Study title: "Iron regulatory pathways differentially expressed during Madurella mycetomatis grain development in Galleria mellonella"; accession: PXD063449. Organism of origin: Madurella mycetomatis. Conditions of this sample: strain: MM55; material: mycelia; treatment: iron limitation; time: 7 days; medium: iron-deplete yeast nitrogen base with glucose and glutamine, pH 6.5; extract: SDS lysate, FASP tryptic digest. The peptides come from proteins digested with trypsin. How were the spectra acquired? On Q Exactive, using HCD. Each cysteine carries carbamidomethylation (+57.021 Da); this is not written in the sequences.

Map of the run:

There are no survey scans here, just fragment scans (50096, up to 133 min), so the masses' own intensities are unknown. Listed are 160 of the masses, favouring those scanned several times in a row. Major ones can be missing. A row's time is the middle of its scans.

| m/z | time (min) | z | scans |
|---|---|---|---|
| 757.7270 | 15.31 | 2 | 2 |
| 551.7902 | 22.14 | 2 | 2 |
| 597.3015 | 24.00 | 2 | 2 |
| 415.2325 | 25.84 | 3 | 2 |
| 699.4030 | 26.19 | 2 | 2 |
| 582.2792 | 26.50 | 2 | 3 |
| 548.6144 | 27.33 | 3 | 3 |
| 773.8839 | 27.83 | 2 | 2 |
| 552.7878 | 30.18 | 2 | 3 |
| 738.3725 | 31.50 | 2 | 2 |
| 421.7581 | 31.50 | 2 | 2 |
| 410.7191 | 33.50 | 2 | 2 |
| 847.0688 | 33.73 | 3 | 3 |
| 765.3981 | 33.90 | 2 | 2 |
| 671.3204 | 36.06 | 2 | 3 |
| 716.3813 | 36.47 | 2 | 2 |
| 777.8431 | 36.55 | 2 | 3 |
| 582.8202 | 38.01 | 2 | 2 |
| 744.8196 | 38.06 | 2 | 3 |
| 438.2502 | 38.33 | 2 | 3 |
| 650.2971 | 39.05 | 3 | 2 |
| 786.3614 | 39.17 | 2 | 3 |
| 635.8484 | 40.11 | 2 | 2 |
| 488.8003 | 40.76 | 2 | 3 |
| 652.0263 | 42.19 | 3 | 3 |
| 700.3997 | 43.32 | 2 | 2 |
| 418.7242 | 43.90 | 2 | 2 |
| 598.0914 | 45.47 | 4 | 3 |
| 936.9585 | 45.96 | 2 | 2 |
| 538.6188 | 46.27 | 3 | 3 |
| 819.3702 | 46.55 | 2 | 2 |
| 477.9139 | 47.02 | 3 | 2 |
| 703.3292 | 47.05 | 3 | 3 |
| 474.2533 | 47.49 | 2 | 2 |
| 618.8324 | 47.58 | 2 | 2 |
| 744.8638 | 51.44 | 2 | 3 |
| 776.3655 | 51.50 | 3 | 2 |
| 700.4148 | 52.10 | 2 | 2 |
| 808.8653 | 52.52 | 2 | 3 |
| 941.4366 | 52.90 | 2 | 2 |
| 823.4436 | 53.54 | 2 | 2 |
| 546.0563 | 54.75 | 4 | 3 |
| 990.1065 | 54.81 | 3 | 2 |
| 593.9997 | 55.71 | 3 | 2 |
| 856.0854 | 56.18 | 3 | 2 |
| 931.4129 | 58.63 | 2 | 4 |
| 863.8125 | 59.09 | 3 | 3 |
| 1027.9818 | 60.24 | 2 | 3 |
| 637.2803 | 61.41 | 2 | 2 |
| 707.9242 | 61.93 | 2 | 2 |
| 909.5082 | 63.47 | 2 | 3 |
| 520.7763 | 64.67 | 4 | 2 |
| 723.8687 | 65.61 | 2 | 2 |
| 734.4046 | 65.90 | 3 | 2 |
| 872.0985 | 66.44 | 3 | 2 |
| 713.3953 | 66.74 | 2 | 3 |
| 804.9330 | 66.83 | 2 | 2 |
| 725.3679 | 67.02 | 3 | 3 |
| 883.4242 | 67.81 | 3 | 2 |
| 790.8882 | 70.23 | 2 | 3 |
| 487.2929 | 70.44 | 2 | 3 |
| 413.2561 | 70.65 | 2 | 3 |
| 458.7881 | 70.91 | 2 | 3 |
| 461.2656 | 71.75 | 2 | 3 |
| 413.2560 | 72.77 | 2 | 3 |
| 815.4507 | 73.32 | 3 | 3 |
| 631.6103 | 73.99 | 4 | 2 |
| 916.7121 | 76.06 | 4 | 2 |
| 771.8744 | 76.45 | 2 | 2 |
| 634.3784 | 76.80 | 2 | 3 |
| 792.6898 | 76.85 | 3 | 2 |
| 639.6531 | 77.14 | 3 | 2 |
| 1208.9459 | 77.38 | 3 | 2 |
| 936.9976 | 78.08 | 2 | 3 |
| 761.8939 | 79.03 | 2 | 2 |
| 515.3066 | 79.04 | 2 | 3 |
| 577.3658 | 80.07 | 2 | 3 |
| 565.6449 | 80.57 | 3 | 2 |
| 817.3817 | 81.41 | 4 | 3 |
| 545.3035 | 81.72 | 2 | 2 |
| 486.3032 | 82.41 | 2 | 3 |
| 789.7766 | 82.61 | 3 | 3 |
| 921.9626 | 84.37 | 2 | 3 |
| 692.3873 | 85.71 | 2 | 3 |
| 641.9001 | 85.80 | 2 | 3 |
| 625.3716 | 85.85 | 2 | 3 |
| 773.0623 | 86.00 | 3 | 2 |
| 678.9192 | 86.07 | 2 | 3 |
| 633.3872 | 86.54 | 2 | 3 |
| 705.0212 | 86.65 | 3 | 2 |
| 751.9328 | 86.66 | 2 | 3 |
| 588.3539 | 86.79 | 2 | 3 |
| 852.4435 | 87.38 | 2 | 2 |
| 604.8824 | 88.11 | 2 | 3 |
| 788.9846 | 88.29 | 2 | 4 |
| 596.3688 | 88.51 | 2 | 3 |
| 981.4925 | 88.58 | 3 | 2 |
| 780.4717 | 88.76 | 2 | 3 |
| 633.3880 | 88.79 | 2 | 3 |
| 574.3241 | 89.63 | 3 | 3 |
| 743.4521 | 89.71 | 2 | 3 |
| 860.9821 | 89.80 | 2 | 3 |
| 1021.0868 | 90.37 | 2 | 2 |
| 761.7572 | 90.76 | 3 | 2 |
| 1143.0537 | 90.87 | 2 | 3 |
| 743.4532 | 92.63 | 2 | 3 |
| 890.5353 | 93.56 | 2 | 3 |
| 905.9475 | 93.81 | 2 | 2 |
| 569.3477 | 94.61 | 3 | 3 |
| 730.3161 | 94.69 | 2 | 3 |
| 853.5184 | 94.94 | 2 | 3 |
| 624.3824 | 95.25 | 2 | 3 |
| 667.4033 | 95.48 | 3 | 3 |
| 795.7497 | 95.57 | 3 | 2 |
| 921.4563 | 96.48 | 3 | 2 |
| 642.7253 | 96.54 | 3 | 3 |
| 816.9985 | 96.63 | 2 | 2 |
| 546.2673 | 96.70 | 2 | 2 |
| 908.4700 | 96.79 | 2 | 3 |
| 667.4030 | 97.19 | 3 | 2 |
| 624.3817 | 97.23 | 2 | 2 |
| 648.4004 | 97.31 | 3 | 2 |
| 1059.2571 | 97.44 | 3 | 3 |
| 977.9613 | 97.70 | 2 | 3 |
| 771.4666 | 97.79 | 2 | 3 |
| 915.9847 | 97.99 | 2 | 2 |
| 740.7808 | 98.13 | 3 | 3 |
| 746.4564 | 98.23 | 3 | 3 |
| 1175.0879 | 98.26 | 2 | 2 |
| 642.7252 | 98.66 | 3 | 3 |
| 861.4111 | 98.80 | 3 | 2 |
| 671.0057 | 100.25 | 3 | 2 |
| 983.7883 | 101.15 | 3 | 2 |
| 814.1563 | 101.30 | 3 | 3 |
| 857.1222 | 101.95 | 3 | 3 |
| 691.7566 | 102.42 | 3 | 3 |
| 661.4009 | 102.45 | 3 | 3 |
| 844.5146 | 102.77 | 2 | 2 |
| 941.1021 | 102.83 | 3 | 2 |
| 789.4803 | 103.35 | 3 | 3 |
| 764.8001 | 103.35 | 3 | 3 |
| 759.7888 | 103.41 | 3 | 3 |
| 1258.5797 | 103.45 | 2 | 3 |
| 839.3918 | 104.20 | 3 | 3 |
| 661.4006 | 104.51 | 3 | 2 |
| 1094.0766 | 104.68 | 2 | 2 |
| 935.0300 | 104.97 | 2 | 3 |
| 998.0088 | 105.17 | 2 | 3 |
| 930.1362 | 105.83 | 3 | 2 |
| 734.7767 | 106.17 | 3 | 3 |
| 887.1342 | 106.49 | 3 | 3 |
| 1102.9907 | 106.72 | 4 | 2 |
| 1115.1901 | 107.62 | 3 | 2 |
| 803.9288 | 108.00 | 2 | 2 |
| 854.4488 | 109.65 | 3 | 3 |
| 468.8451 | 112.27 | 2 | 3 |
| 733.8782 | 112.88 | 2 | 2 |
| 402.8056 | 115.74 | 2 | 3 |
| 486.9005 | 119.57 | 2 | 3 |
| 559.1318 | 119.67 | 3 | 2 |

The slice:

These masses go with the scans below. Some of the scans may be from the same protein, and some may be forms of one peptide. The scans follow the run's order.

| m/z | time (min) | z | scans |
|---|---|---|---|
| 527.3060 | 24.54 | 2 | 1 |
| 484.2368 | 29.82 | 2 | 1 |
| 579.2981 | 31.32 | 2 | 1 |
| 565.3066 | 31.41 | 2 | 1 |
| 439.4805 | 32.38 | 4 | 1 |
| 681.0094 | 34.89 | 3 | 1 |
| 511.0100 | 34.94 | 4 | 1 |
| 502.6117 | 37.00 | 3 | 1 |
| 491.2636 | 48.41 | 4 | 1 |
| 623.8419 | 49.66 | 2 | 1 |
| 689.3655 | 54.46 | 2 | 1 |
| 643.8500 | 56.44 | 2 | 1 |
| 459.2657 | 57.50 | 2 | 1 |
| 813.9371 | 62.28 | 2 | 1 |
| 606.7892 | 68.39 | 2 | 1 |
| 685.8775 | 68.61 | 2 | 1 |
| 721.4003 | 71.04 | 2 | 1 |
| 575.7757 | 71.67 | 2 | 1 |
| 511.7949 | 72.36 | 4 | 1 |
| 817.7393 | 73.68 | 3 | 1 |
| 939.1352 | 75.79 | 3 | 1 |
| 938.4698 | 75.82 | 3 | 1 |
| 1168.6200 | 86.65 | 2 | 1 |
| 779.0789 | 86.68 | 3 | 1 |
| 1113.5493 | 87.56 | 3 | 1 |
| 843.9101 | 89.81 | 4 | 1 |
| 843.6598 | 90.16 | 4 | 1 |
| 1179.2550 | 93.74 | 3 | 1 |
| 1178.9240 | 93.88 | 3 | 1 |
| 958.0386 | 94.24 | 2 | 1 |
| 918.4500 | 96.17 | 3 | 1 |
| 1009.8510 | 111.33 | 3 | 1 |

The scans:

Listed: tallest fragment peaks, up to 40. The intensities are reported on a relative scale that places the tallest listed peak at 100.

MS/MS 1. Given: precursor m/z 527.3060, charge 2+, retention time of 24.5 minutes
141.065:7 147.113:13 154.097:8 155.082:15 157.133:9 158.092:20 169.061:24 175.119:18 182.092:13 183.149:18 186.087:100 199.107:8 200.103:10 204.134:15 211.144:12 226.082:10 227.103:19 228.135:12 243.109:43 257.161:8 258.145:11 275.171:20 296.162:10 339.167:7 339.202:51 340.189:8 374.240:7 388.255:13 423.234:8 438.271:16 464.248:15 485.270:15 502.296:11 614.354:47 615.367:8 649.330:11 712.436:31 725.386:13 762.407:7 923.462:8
Peaks accounted for: 186.087 (b2) | 339.202 (internal PIQ) | 243.109 (b3) | 712.436 (y6) | 169.061 (b2-NH3) | 158.092 (a2) | 275.171 (y2) | 183.149 (internal PI-CO) | 438.271 (internal VPIQ) | 485.270 (y4-NH3) | 147.113 (y1) | 211.144 (internal PI) | 228.135 (internal QV) | 502.296 (y4) | 258.145 (y2-NH3) | 226.082 (b3-NH3) | 257.161 (y2-H2O) | 762.407 (b8-NH3) | 374.240 (y3)
Candidates, best first:
  NAGVPIQVQK (high, 99%)

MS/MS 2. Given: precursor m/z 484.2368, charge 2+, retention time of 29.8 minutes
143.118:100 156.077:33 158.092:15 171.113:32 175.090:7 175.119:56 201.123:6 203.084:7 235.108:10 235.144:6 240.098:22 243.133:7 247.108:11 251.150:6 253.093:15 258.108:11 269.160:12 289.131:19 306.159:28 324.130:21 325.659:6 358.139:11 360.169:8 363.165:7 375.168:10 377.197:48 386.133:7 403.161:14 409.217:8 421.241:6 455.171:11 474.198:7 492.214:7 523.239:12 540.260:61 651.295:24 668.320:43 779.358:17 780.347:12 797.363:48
Peaks accounted for: 143.118 (a2) | 540.260 (y4) | 175.119 (y1) | 377.197 (y3) | 797.363 (y6) | 668.320 (y5) | 171.113 (b2) | 306.159 (y2) | 651.295 (y5-NH3) | 240.098 (internal EQ-H2O) | 289.131 (y2-NH3) | 158.092 (y1-NH3) | 258.108 (internal EQ) | 235.108 (internal YA) | 360.169 (y3-NH3) | 203.084 (internal AM) | 363.165 (internal QYA) | 175.090 (internal AM-CO) | 243.133 (internal LE)
Candidates, best first:
  GLEQYAMR (high, 99%)

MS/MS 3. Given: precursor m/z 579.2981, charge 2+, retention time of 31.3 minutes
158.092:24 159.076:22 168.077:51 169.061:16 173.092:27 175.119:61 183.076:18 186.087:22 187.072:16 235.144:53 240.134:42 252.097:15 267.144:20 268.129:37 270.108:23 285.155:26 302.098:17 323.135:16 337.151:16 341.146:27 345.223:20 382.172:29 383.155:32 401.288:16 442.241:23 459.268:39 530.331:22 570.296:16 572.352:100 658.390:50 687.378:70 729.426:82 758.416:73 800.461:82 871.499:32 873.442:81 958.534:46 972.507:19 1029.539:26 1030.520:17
Peaks accounted for: 572.352 (y5) | 873.442 (y8) | 758.416 (y7) | 687.378 (y6) | 175.119 (y1) | 168.077 (b2-H2O) | 459.268 (y4) | 268.129 (b3-NH3) | 383.155 (b4-NH3) | 382.172 (b4-H2O) | 285.155 (b3) | 1029.539 (y10) | 158.092 (a2) | 442.241 (y4-NH3) | 186.087 (b2) | 159.076 (internal DA-CO) | 267.144 (b3-H2O) | 345.223 (y3) | 972.507 (y9) | 302.098 (internal DAD) | 169.061 (b2-NH3) | 570.296 (precursor-H2O(2+)) | 187.072 (internal DA)
Candidates, best first:
  QGVDADINGLR (high, 99%)

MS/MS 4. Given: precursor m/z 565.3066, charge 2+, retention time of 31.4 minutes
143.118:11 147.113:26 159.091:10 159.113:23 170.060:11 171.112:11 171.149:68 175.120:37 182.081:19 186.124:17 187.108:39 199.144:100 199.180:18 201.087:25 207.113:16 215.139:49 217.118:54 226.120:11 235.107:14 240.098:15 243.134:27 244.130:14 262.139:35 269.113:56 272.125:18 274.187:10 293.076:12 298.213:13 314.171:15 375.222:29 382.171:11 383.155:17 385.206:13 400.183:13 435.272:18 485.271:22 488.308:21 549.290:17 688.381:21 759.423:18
Peaks accounted for: 215.139 (a2) | 262.139 (y2) | 375.222 (y3) | 243.134 (b2) | 147.113 (y1) | 688.381 (y6) | 488.308 (y4) | 272.125 (internal AAE) | 759.423 (y7) | 314.171 (internal AEL) | 244.130 (y2-H2O) | 385.206 (internal AAEL) | 400.183 (internal EQAA)
Candidates, best first:
  LEQAAELIDK (high, 99%)

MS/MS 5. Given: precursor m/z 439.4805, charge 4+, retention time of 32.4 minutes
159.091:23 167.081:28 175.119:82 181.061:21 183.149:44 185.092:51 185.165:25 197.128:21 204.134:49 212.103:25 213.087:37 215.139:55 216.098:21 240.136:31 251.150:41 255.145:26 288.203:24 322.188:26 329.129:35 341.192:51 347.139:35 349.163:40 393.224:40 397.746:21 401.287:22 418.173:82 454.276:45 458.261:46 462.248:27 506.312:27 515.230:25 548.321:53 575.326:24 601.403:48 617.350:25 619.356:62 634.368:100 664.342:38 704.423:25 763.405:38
Peaks accounted for: 418.173 (b4) | 341.192 (y3) | 204.134 (y2) | 458.261 (y8(2+)) | 454.276 (y4) | 349.163 (internal PNH) | 329.129 (b3-H2O) | 347.139 (b3) | 462.248 (internal PNHI) | 515.230 (b5) | 704.423 (y6) | 575.326 (internal PNHII)
Candidates, best first:
  MSQAPLPDPNHIIHGK (high, 99%)

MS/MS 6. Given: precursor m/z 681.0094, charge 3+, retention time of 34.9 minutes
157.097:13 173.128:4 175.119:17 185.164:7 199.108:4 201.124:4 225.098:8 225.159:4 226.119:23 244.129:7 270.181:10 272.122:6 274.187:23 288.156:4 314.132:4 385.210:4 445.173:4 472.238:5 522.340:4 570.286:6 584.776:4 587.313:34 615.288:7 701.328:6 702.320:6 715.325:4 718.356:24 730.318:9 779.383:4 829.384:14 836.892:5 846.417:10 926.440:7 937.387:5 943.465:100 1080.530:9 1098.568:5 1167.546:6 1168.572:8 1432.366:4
Peaks accounted for: 943.465 (y8) | 587.313 (y5) | 718.356 (y6) | 274.187 (y2) | 226.119 (internal PQ) | 175.119 (y1) | 829.384 (y7-NH3) | 157.097 (b2) | 846.417 (y7) | 270.181 (b3) | 1080.530 (y9) | 225.098 (internal SH) | 244.129 (internal DK) | 926.440 (y8-NH3) | 570.286 (y5-NH3) | 1167.546 (y10) | 701.328 (y6-NH3) | 836.892 (y14(2+)) | 1098.568 (b10) | 472.238 (y8(2+)) | 779.383 (y13(2+)) | 715.325 (y12(2+)) | 445.173 (internal MPSE)
Candidates, best first:
  GVIVDKDFSHPQMPSEVR (high, 99%)

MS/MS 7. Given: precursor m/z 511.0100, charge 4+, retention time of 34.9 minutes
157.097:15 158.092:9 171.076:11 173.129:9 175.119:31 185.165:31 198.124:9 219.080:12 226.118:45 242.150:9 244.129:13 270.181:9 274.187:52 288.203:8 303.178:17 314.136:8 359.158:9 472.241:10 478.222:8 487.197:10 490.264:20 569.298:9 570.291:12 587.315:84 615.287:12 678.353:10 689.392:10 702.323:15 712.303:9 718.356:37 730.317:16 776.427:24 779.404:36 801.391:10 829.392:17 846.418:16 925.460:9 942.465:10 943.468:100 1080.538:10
Same neutral mass as scan 6, at another charge and at about the same time. Shared peaks include scan 6's y1, y2, y5, y6, y7, y8, y8(2+) and y9.
Peaks accounted for: 943.468 (y8) | 587.315 (y5) | 274.187 (y2) | 226.118 (internal PQ) | 718.356 (y6) | 175.119 (y1) | 490.264 (y4) | 829.392 (y7-NH3) | 846.418 (y7) | 157.097 (b2) | 244.129 (internal DK) | 570.291 (y5-NH3) | 472.241 (y8(2+)) | 487.197 (internal DFSH) | 1080.538 (y9) | 359.158 (internal DKD) | 270.181 (b3) | 198.124 (internal PQ-CO) | 925.460 (y8-H2O) | 569.298 (y5-H2O) | 158.092 (y1-NH3) | 314.136 (internal PSE)
Candidates, best first:
  GVIVDKDFSHPQMPSEVR (high, 99%)

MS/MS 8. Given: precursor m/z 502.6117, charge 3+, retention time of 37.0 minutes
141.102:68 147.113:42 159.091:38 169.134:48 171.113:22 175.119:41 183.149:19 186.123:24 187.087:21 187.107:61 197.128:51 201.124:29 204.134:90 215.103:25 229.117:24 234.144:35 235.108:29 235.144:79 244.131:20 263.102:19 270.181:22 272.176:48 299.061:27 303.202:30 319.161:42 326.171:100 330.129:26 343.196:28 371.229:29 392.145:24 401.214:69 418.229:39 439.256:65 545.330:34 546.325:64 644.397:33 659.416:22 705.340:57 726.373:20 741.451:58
Peaks accounted for: 326.171 (b3-NH3) | 204.134 (y2) | 546.325 (y5) | 187.107 (y2-NH3) | 319.161 (y3) | 147.113 (y1) | 418.229 (y4) | 343.196 (b3) | 330.129 (internal DVD) | 186.123 (y2-H2O) | 392.145 (internal DFE) | 244.131 (b2)
Candidates, best first:
  KDVDFELIKVDGK (high, 99%)

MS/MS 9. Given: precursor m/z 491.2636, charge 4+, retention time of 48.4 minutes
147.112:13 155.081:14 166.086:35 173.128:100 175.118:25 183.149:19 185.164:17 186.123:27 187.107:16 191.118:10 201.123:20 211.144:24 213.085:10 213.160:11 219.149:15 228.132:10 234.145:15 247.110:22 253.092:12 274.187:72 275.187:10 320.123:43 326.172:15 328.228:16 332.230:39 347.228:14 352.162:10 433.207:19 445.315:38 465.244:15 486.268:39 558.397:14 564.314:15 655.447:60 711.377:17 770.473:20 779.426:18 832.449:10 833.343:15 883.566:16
Peaks accounted for: 655.447 (y6) | 332.230 (y3) | 445.315 (y4) | 770.473 (y7) | 328.228 (y6(2+)) | 883.566 (y8) | 326.172 (internal IDP) | 833.343 (b8) | 558.397 (y5) | 147.112 (y1)
Candidates, best first:
  GSNDMKEAFVIDPLIGKK (fairly high, 90%)
Probably mixed in: VLHDVFIYPDVR, 3+, precursor 491.60. Ions: 175.118 (y1) | 213.160 (b2) | 274.187 (y2) | 465.244 (b4) | 486.268 (y4) | 564.314 (b5) | 711.377 (b6)

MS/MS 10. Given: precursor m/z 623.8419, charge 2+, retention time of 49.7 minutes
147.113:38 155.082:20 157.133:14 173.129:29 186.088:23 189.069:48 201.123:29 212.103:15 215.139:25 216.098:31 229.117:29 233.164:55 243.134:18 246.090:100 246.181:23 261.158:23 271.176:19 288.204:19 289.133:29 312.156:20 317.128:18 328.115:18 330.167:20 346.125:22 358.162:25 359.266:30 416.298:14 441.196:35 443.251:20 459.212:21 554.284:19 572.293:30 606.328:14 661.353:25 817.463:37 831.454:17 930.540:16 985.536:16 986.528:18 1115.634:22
Peaks accounted for: 246.090 (b3) | 189.069 (b2) | 147.113 (y1) | 817.463 (y7) | 359.266 (y3) | 289.133 (a4) | 358.162 (internal LED) | 186.088 (internal GGA) | 246.181 (y2) | 346.125 (internal EDT) | 1115.634 (y11) | 459.212 (internal LEDT) | 312.156 (internal DTI-H2O) | 443.251 (internal DTIL) | 330.167 (internal DTI) | 328.115 (internal EDT-H2O) | 317.128 (b4) | 930.540 (y8)
Candidates, best first:
  MGGALEDTILVK (high, 99%)

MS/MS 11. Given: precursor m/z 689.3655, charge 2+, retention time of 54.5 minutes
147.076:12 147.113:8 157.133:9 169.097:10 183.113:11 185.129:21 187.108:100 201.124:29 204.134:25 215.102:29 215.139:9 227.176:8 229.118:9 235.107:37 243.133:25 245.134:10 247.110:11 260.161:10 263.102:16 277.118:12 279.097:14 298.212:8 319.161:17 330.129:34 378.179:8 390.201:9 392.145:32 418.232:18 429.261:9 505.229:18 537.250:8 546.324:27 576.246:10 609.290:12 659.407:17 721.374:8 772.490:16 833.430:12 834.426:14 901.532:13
Relative to scan 8, this peptide measures about 128.10 Da lighter. Recurring here: scan 8's y1, y2, y3, y4 and y5. Shifted by that mass: scan 8's b3 to 215.102 (b2 here).
Peaks accounted for: 187.108 (a2) | 235.107 (internal DF-CO) | 330.129 (b3) | 392.145 (internal DFE) | 215.102 (b2) | 546.324 (y5) | 243.133 (internal EL) | 204.134 (y2) | 418.232 (y4) | 505.229 (internal DFEL) | 659.407 (y6) | 319.161 (y3) | 772.490 (y7) | 263.102 (internal DF) | 901.532 (y8) | 277.118 (internal FE) | 215.139 (internal EL-CO) | 390.201 (internal FEL) | 147.113 (y1) | 227.176 (internal LI)
Candidates, best first:
  DVDFELIKVDGK (high, 99%)

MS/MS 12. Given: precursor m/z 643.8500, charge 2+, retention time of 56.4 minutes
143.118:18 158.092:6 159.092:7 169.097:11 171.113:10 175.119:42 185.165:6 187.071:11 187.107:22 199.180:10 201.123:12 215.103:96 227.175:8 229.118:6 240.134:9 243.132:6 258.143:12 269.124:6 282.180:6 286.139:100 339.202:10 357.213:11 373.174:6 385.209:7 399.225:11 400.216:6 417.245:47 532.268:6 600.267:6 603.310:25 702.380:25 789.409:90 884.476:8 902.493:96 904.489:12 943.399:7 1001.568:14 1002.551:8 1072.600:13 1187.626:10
Peaks accounted for: 286.139 (b3) | 902.493 (y8) | 215.103 (b2) | 789.409 (y7) | 417.245 (y3) | 175.119 (y1) | 603.310 (y5) | 702.380 (y6) | 187.107 (a2) | 143.118 (internal AV-CO) | 1001.568 (y9) | 1072.600 (y10) | 201.123 (internal LS) | 258.143 (a3) | 187.071 (internal DA) | 357.213 (a4) | 399.225 (internal DAVL) | 171.113 (internal AV) | 1187.626 (y11) | 884.476 (y8-H2O) | 385.209 (b4) | 243.132 (internal LE) | 400.216 (y3-NH3) | 373.174 (internal SVAD) | 229.118 (internal DL) | 158.092 (y1-NH3) | 532.268 (y4)
Candidates, best first:
  VDAVLSVADLER (high, 99%)

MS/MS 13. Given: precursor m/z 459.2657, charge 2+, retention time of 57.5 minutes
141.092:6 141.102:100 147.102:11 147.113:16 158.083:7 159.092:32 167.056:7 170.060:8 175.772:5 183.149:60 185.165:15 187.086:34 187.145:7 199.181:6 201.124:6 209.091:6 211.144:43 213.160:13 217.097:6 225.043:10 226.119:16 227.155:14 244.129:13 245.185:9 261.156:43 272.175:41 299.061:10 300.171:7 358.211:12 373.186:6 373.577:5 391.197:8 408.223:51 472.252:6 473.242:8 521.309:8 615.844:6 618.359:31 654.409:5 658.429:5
Peaks accounted for: 408.223 (y3) | 261.156 (y2) | 272.175 (a2) | 159.092 (immonium W) | 618.359 (y5) | 147.113 (y1) | 244.129 (y2-NH3) | 358.211 (internal PIF) | 391.197 (y3-NH3) | 521.309 (y4) | 300.171 (b2)
Candidates, best first:
  LWPIFNK (high, 98%)

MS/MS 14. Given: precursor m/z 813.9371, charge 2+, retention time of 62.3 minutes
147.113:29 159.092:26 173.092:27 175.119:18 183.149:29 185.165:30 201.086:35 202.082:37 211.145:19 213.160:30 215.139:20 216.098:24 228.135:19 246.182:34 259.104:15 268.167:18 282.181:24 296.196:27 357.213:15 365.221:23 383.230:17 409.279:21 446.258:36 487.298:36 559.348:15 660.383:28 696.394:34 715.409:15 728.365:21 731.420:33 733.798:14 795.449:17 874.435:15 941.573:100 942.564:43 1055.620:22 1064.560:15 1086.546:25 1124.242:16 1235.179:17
Peaks accounted for: 941.573 (y9) | 446.258 (y4) | 201.086 (b2) | 246.182 (y2) | 731.420 (y7) | 147.113 (y1) | 660.383 (y6) | 173.092 (a2) | 282.181 (internal PIA) | 1055.620 (y10) | 383.230 (internal PIAT) | 259.104 (internal NSG) | 357.213 (y3-H2O) | 559.348 (y5)
Candidates, best first:
  AENSGLNPIATLAEVK (high, 99%)

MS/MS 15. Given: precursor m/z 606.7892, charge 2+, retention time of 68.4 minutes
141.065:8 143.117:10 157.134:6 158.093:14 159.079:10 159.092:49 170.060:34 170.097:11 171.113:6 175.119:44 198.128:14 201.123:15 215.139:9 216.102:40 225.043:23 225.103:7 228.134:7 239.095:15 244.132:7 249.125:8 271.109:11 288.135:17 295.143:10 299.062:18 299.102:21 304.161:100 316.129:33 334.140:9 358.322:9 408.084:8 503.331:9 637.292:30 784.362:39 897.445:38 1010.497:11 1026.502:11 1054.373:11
Peaks accounted for: 159.092 (immonium W) | 175.119 (y1) | 897.445 (y7) | 316.129 (b2) | 288.135 (a2) | 158.093 (y1-NH3) | 1026.502 (y8)
Candidates, best first:
  WEM[+15.9949]EYALVR (medium, 70%)
  none of these (very low, 30%)

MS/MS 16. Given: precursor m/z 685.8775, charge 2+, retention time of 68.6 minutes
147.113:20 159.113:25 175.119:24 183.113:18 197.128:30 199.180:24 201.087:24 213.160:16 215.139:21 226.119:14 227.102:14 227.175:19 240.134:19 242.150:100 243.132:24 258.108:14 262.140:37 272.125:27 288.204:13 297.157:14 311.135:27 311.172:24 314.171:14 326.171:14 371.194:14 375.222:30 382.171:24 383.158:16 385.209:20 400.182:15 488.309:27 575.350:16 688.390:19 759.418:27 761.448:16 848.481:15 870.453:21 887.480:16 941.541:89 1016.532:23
Relative to scan 4, this peptide measures about 241.14 Da heavier. Shared peaks include that scan's y1, y2, y3, y4, y6 and y7.
Peaks accounted for: 242.150 (b3) | 262.140 (y2) | 375.222 (y3) | 759.418 (y7) | 272.125 (internal AAE) | 488.309 (y4) | 1016.532 (y9) | 870.453 (y8-NH3) | 147.113 (y1) | 385.209 (internal AAEL) | 688.390 (y6) | 887.480 (y8) | 400.182 (internal EQAA) | 314.171 (internal AEL) | 371.194 (internal LEQ)
Candidates, best first:
  GALLEQAAELIDK (high, 99%)

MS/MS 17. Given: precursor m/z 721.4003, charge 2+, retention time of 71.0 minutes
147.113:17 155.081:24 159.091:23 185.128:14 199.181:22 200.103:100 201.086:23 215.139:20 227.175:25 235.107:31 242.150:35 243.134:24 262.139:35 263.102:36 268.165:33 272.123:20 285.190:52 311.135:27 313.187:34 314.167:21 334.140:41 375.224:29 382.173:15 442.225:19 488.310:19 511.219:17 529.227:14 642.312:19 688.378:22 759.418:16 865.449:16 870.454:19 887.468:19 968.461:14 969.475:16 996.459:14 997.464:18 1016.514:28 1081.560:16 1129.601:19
Relative to scan 16, this peptide measures about 71.05 Da heavier. Shared peaks include that scan's y1, y2, y3, y4, y6, y7, y8 and y9. Moved by the same mass: scan 16's b3 to 313.187 (b4 here).
Peaks accounted for: 200.103 (b3) | 285.190 (a4) | 242.150 (internal GAL) | 262.139 (y2) | 313.187 (b4) | 375.224 (y3) | 1016.514 (y9) | 688.378 (y6) | 272.123 (internal AAE) | 1129.601 (y10) | 887.468 (y8) | 442.225 (internal LEQA) | 870.454 (y8-NH3) | 488.310 (y4) | 147.113 (y1) | 759.418 (y7)
Candidates, best first:
  AGALLEQAAELIDK (high, 99%)

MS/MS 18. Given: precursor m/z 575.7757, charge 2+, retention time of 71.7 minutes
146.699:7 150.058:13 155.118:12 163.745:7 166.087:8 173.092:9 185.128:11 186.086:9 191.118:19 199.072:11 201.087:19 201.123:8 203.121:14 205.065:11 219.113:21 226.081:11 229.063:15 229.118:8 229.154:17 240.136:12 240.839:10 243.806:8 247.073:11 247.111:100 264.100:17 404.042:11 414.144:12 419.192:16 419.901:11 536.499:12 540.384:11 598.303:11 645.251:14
Peaks accounted for: 247.111 (y2) | 219.113 (b2) | 191.118 (a2) | 419.192 (b4) | 150.058 (y1)
Candidates, best first:
  AFAEALDSVPM (medium, 75%)
  none of these (very low, 25%)

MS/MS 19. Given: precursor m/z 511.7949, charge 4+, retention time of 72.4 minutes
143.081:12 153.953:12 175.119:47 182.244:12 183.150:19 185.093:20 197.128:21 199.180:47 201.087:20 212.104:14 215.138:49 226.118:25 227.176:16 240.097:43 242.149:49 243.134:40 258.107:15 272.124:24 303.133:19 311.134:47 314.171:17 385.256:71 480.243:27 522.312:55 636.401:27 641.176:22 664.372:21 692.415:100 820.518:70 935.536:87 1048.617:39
Compared with scan 16, the neutral mass is about 673.41 Da heavier. Shared peaks include that scan's b3. Shifted by that mass: that scan's y1 to 820.518 (y7 here), y2 to 935.536 (y8 here), y3 to 1048.617 (y9 here).
Peaks accounted for: 692.415 (y6) | 935.536 (y8) | 385.256 (y3) | 820.518 (y7) | 522.312 (y4) | 215.138 (internal LE-CO) | 242.149 (b3) | 199.180 (internal LL-CO) | 175.119 (y1) | 240.097 (internal EQ-H2O) | 243.134 (internal LE) | 1048.617 (y9) | 272.124 (internal AAE) | 201.087 (internal AE) | 314.171 (internal AEL) | 227.176 (internal LL) | 258.107 (internal EQ) | 143.081 (internal AA)
Candidates, best first:
  GALLEQAAELIDKGIHPIR (fairly high, 90%)

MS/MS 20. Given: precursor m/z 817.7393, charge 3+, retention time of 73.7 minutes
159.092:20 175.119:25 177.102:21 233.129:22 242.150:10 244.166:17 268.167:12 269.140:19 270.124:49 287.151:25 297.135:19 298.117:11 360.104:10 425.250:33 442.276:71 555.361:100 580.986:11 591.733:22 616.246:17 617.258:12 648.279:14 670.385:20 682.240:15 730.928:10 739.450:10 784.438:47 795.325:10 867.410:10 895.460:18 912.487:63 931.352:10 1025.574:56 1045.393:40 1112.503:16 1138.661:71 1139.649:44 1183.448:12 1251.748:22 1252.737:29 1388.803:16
Peaks accounted for: 555.361 (y5) | 442.276 (y4) | 1138.661 (y10) | 912.487 (y8) | 1025.574 (y9) | 784.438 (y7) | 1045.393 (b9-H2O) | 425.250 (y4-NH3) | 175.119 (y1) | 287.151 (a2) | 1251.748 (y11) | 591.733 (b10-H2O(2+)) | 159.092 (immonium W) | 670.385 (y6) | 297.135 (b2-H2O) | 895.460 (y8-NH3) | 616.246 (b5-H2O) | 1388.803 (y12) | 648.279 (b11-H2O(2+)) | 1183.448 (b10-NH3) | 268.167 (internal PAV) | 298.117 (b2-NH3) | 931.352 (b8-H2O) | 360.104 (internal DDE) | 242.150 (internal LQ)
Candidates, best first:
  QWGFDDEANHLLLQNDLPAVR (high, 99%)

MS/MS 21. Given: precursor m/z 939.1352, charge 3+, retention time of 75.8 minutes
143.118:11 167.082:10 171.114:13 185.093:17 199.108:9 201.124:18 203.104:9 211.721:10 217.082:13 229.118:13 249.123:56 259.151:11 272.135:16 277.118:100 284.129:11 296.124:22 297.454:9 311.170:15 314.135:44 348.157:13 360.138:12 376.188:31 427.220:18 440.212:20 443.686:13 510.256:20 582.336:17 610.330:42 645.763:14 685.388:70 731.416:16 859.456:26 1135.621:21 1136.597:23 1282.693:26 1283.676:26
Peaks accounted for: 277.118 (b2) | 685.388 (y6) | 249.123 (a2) | 314.135 (internal EPS) | 376.188 (b3) | 1282.693 (y11) | 296.124 (internal EPS-H2O) | 1135.621 (y10) | 427.220 (internal PSEI) | 311.170 (internal PNV) | 348.157 (internal FAE)
Candidates, best first:
  FEVAEPSEITEEAVFAELHPNVEVK as its M+2 isotope (low, 60%)
  none of these (low, 40%)

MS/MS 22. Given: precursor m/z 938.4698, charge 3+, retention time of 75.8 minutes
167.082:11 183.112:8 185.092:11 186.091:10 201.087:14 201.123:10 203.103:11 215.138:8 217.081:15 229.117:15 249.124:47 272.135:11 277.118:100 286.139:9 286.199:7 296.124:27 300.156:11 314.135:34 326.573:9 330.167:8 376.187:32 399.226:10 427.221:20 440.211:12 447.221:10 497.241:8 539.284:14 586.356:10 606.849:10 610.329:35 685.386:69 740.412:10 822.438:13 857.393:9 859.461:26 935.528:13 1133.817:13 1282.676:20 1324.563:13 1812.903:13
Peaks accounted for: 277.118 (b2) | 685.386 (y6) | 249.124 (a2) | 314.135 (internal EPS) | 376.187 (b3) | 296.124 (internal EPS-H2O) | 1282.676 (y11) | 427.221 (internal PSEI) | 229.117 (internal EV) | 217.081 (internal SE) | 539.284 (internal PNVEV) | 201.087 (internal AE) | 935.528 (y8) | 822.438 (y7) | 440.211 (internal PNVE) | 300.156 (internal EVA) | 167.082 (internal PS-H2O) | 185.092 (internal PS) | 201.123 (internal EV-CO) | 447.221 (b4) | 215.138 (internal IT) | 330.167 (internal SEI)
Candidates, best first:
  FEVAEPSEITEEAVFAELHPNVEVK (fairly high, 90%)

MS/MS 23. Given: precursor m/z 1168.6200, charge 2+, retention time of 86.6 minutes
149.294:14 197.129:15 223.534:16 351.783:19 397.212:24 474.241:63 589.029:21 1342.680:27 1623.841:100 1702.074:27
Peaks accounted for: 1623.841 (y15) | 474.241 (y4) | 1342.680 (y12) | 197.129 (b2-H2O)
Candidates, best first:
  LTTPVAEPALQALQELADGNQR as its M+1 isotope (low, 60%)
  none of these (low, 40%)

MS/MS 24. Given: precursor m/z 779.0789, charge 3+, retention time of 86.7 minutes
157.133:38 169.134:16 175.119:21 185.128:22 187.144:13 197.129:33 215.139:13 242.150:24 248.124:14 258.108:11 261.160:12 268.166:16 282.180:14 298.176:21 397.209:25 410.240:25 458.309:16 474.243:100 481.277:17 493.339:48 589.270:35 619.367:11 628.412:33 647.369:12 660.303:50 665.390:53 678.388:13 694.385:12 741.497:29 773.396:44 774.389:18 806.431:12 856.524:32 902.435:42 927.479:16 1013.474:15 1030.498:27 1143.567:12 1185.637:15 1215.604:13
Peaks accounted for: 474.243 (y4) | 660.303 (y6) | 773.396 (y7) | 902.435 (y8) | 157.133 (internal AL-CO) | 589.270 (y5) | 197.129 (b2-H2O) | 1030.498 (y9) | 397.209 (internal PVAE) | 410.240 (internal PALQ) | 242.150 (internal LQ) | 185.128 (internal AL) | 298.176 (b3-H2O) | 175.119 (y1) | 481.277 (internal PALQA) | 268.166 (internal PVA) | 1013.474 (y9-NH3) | 282.180 (internal PAL) | 187.144 (a2) | 215.139 (b2) | 694.385 (b7-H2O) | 1143.567 (y10) | 258.108 (internal QE)
Candidates, best first:
  LTTPVAEPALQALQELADGNQR (fairly high, 90%)

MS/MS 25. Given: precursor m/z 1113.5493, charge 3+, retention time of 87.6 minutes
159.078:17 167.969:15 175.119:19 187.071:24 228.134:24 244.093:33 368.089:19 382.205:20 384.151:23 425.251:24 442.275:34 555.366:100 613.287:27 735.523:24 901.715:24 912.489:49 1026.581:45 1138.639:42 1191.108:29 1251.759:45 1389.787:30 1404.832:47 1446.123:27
Peaks accounted for: 555.366 (y5) | 912.489 (y8) | 1251.759 (y11) | 1138.639 (y10) | 442.275 (y4) | 244.093 (b3) | 613.287 (b7) | 228.134 (internal NL) | 425.251 (y4-NH3) | 187.071 (b2) | 175.119 (y1) | 159.078 (a2)
Candidates, best first:
  DAGANLAICQWGFDDEANHLLLQNDLPAVR as its M+2 isotope (fairly high, 85%)
  none of these (very low, 15%)

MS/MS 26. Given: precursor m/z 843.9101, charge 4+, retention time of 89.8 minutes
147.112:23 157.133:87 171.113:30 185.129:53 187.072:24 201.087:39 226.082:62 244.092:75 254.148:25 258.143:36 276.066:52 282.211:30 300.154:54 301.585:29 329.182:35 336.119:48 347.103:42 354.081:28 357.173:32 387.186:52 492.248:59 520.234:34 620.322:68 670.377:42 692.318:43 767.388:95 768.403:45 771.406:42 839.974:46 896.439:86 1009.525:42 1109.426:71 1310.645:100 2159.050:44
Peaks accounted for: 1310.645 (y11) | 767.388 (y6) | 157.133 (a2) | 896.439 (y7) | 244.092 (internal DQ) | 1109.426 (b10) | 620.322 (y5) | 300.154 (b3) | 185.129 (b2) | 276.066 (internal CD) | 387.186 (y3-H2O) | 336.119 (internal DGY) | 347.103 (internal ACD) | 1009.525 (y8) | 201.087 (internal AE) | 258.143 (y2-H2O) | 329.182 (a4) | 520.234 (b5) | 357.173 (b4) | 171.113 (internal AV) | 187.072 (internal AD) | 147.112 (y1)
Candidates, best first:
  IADGYDQACDIAVAELDKISDVIEFSKEEK as its M+1 isotope (fairly high, 90%)

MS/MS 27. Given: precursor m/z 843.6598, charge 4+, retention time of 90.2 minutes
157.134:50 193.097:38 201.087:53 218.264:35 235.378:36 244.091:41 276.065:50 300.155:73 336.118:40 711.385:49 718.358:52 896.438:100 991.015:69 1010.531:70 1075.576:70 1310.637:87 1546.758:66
Peaks accounted for: 896.438 (y7) | 1310.637 (y11) | 300.155 (b3) | 1075.576 (y19(2+)) | 157.134 (a2) | 244.091 (internal ADG) | 336.118 (internal DGY)
Candidates, best first:
  IADGYDQACDIAVAELDKISDVIEFSKEEK (low, 60%)
  none of these (low, 40%)

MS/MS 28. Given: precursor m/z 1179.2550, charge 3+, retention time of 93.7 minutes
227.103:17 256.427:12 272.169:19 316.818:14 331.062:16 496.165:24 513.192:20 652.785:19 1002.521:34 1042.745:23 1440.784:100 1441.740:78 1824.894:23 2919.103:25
Peaks accounted for: 1440.784 (y13) | 1002.521 (y9) | 513.192 (internal PDDAN) | 272.169 (y2)
Candidates, best first:
  INPDSESIELVPDDANPSSIPELVQTISATEPR as its M+2 isotope (low, 55%)
  none of these (low, 45%)

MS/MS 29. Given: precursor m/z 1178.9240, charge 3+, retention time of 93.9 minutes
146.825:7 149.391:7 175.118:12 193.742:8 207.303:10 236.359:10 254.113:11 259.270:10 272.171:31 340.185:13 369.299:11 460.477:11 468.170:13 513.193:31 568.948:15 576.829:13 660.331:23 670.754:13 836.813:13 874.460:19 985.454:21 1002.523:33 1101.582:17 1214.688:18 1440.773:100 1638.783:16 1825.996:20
Peaks accounted for: 1440.773 (y13) | 1002.523 (y9) | 272.171 (y2) | 513.193 (internal PDDAN) | 660.331 (y6) | 985.454 (b9) | 874.460 (y8) | 1214.688 (y11) | 1101.582 (y10) | 340.185 (internal IPE) | 175.118 (y1)
Candidates, best first:
  INPDSESIELVPDDANPSSIPELVQTISATEPR as its M+1 isotope (fairly high, 90%)

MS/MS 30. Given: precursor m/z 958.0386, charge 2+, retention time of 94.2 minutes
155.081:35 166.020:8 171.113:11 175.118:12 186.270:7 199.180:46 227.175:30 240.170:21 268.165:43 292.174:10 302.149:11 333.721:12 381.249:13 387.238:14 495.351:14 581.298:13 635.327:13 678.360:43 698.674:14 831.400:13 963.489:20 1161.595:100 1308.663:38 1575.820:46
Peaks accounted for: 1161.595 (y10) | 1575.820 (y14) | 199.180 (a2) | 268.165 (internal IPG) | 678.360 (y5) | 1308.663 (y11) | 155.081 (internal PG) | 227.175 (b2) | 963.489 (y8) | 581.298 (y10(2+)) | 381.249 (internal IIPG) | 175.118 (y1) | 171.113 (internal GI)
Candidates, best first:
  LIIPGIFPTGIDFEQVR (fairly high, 90%)

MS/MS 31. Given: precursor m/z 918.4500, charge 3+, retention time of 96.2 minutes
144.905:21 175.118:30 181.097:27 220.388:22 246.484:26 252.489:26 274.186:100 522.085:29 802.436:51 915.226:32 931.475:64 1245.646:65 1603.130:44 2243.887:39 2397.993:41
Peaks accounted for: 274.186 (y2) | 1245.646 (y11) | 931.475 (y8) | 802.436 (y7) | 175.118 (y1)
Candidates, best first:
  YCGQLQM[+15.9949]IQEQISNLEAQITDVR (low, 60%)
  none of these (low, 40%)

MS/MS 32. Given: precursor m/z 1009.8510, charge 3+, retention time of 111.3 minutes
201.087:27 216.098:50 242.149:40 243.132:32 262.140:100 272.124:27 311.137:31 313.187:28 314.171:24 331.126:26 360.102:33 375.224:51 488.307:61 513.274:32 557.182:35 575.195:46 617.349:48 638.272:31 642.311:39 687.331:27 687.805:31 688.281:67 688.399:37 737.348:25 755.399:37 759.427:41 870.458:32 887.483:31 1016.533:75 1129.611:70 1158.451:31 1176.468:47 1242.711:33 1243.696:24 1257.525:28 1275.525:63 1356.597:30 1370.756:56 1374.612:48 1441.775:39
Compared with scan 17, the neutral mass is about 1585.75 Da heavier. Recurring here: scan 17's y2, y3, y4, y7, y8, y9 and y10.
Peaks accounted for: 262.140 (y2) | 1016.533 (y9) | 1129.611 (y10) | 688.281 (b6) | 1275.525 (b13) | 488.307 (y4) | 1370.756 (y13) | 375.224 (y3) | 216.098 (b2) | 1374.612 (b14) | 617.349 (y5) | 1176.468 (b12) | 575.195 (b5) | 759.427 (y7) | 242.149 (internal LAG) | 1441.775 (y14) | 688.399 (y6) | 557.182 (b5-H2O) | 360.102 (internal DDE) | 1242.711 (y11) | 243.132 (internal EI) | 870.458 (y8-NH3) | 887.483 (y8) | 1158.451 (b12-H2O) | 1356.597 (b14-H2O) | 1257.525 (b13-H2O) | 313.187 (internal LAGA) | 272.124 (internal AAE) | 201.087 (internal AE) | 331.126 (b3) | 314.171 (internal AEL)
Candidates, best first:
  SQDDEIGDGTTGVVVLAGALLEQAAELIDK (high, 99%)

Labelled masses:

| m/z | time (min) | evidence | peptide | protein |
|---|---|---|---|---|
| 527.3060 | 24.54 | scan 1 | NAGVPIQVQK | Chromatin structure-remodeling complex subunit snf21 (A0A175WFF0) |
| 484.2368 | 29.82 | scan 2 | GLEQYAMR | T-complex protein 1 subunit epsilon (A0A150AS76) |
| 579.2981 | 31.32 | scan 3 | QGVDADINGLR | KRT9 of Homo sapiens (or a close relative), a contaminant |
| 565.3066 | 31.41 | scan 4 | LEQAAELIDK | T-complex protein 1 subunit epsilon (A0A150AS76) |
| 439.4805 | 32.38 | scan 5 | MSQAPLPDPNHIIHGK | Elongation of fatty acids protein (A0A175WC39) |
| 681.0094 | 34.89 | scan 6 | GVIVDKDFSHPQMPSEVR | T-complex protein 1 subunit epsilon (A0A150AS76) |
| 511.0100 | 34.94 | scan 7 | GVIVDKDFSHPQMPSEVR | T-complex protein 1 subunit epsilon (A0A150AS76) |
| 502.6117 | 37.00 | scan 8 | KDVDFELIKVDGK | T-complex protein 1 subunit epsilon (A0A150AS76) |
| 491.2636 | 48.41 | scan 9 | GSNDMKEAFVIDPLIGKK | T-complex protein 1 subunit epsilon (A0A150AS76) |
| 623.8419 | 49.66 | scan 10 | MGGALEDTILVK | T-complex protein 1 subunit epsilon (A0A150AS76) |
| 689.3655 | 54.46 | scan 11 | DVDFELIKVDGK | T-complex protein 1 subunit epsilon (A0A150AS76) |
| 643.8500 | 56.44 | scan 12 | VDAVLSVADLER | T-complex protein 1 subunit epsilon (A0A150AS76) |
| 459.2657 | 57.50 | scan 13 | LWPIFNK | Elongation of fatty acids protein (A0A175WC39) |
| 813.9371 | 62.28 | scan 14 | AENSGLNPIATLAEVK | T-complex protein 1 subunit epsilon (A0A150AS76) |
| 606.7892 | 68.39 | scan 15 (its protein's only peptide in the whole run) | WEM[+15.9949]EYALVR (uncertain) | RNA polymerase I-specific transcription initiation factor rrn5 (A0A175W9D7), if the peptide is right (rests on one peptide) |
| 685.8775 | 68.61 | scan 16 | GALLEQAAELIDK | T-complex protein 1 subunit epsilon (A0A150AS76) |
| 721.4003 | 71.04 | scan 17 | AGALLEQAAELIDK | T-complex protein 1 subunit epsilon (A0A150AS76) |
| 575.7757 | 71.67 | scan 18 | AFAEALDSVPM (uncertain) | T-complex protein 1 subunit epsilon (A0A150AS76), if the peptide is right |
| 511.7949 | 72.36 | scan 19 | GALLEQAAELIDKGIHPIR | T-complex protein 1 subunit epsilon (A0A150AS76) |
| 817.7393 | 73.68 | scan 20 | QWGFDDEANHLLLQNDLPAVR | T-complex protein 1 subunit epsilon (A0A150AS76) |
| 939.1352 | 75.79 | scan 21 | FEVAEPSEITEEAVFAELHPNVEVK as its M+2 isotope (uncertain) | Twinfilin (A0A175WDX9), if the peptide is right |
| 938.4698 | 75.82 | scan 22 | FEVAEPSEITEEAVFAELHPNVEVK | Twinfilin (A0A175WDX9) |
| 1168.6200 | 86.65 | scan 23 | LTTPVAEPALQALQELADGNQR as its M+1 isotope (uncertain) | Twinfilin (A0A175WDX9), if the peptide is right |
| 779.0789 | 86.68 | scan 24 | LTTPVAEPALQALQELADGNQR | Twinfilin (A0A175WDX9) |
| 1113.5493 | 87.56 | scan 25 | DAGANLAICQWGFDDEANHLLLQNDLPAVR as its M+2 isotope | T-complex protein 1 subunit epsilon (A0A150AS76) |
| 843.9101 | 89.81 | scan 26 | IADGYDQACDIAVAELDKISDVIEFSKEEK as its M+1 isotope | T-complex protein 1 subunit epsilon (A0A150AS76) |
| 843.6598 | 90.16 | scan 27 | IADGYDQACDIAVAELDKISDVIEFSKEEK (uncertain) | T-complex protein 1 subunit epsilon (A0A150AS76), if the peptide is right |
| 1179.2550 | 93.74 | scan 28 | INPDSESIELVPDDANPSSIPELVQTISATEPR as its M+2 isotope (uncertain) | Twinfilin (A0A175WDX9), if the peptide is right |
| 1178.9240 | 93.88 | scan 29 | INPDSESIELVPDDANPSSIPELVQTISATEPR as its M+1 isotope | Twinfilin (A0A175WDX9) |
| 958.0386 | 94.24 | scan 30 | LIIPGIFPTGIDFEQVR | Chromatin structure-remodeling complex subunit snf21 (A0A175WFF0) |
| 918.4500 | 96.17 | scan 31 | YCGQLQM[+15.9949]IQEQISNLEAQITDVR (uncertain) | KRT9 of Homo sapiens (or a close relative), a contaminant, if the peptide is right |
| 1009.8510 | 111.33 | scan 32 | SQDDEIGDGTTGVVVLAGALLEQAAELIDK | T-complex protein 1 subunit epsilon (A0A150AS76) |

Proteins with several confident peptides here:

- Scans 1 and 30: 2 peptides of Chromatin structure-remodeling complex subunit snf21 (MMYC01_201165, A0A175WFF0). These scans cover residues 181-190 and 276-292 of its 1478 residues.
- Scans 2, 4, 6, 7, 8, 9, 10, 11, 12, 14, 16, 17, 19, 20, 25, 26 and 32: 16 peptides of T-complex protein 1 subunit epsilon (MMYC01_200049, A0A150AS76). These scans cover residues 102-167, 195-249, 299-328, 447-454, 468-483 and 504-521 of its 550 residues. Scans 18 and 27 may belong here too.
- Scans 5 and 13: 2 peptides of Elongation of fatty acids protein (MMYC01_201452, A0A175WC39). These scans cover residues 21-27 and 300-315 of its 337 residues.
- Scans 22, 24 and 29: 3 peptides of Twinfilin (MMYC01_201842, A0A175WDX9). These scans cover residues 178-199, 206-238 and 299-323 of its 334 residues. Scans 21, 23 and 28 may belong here too.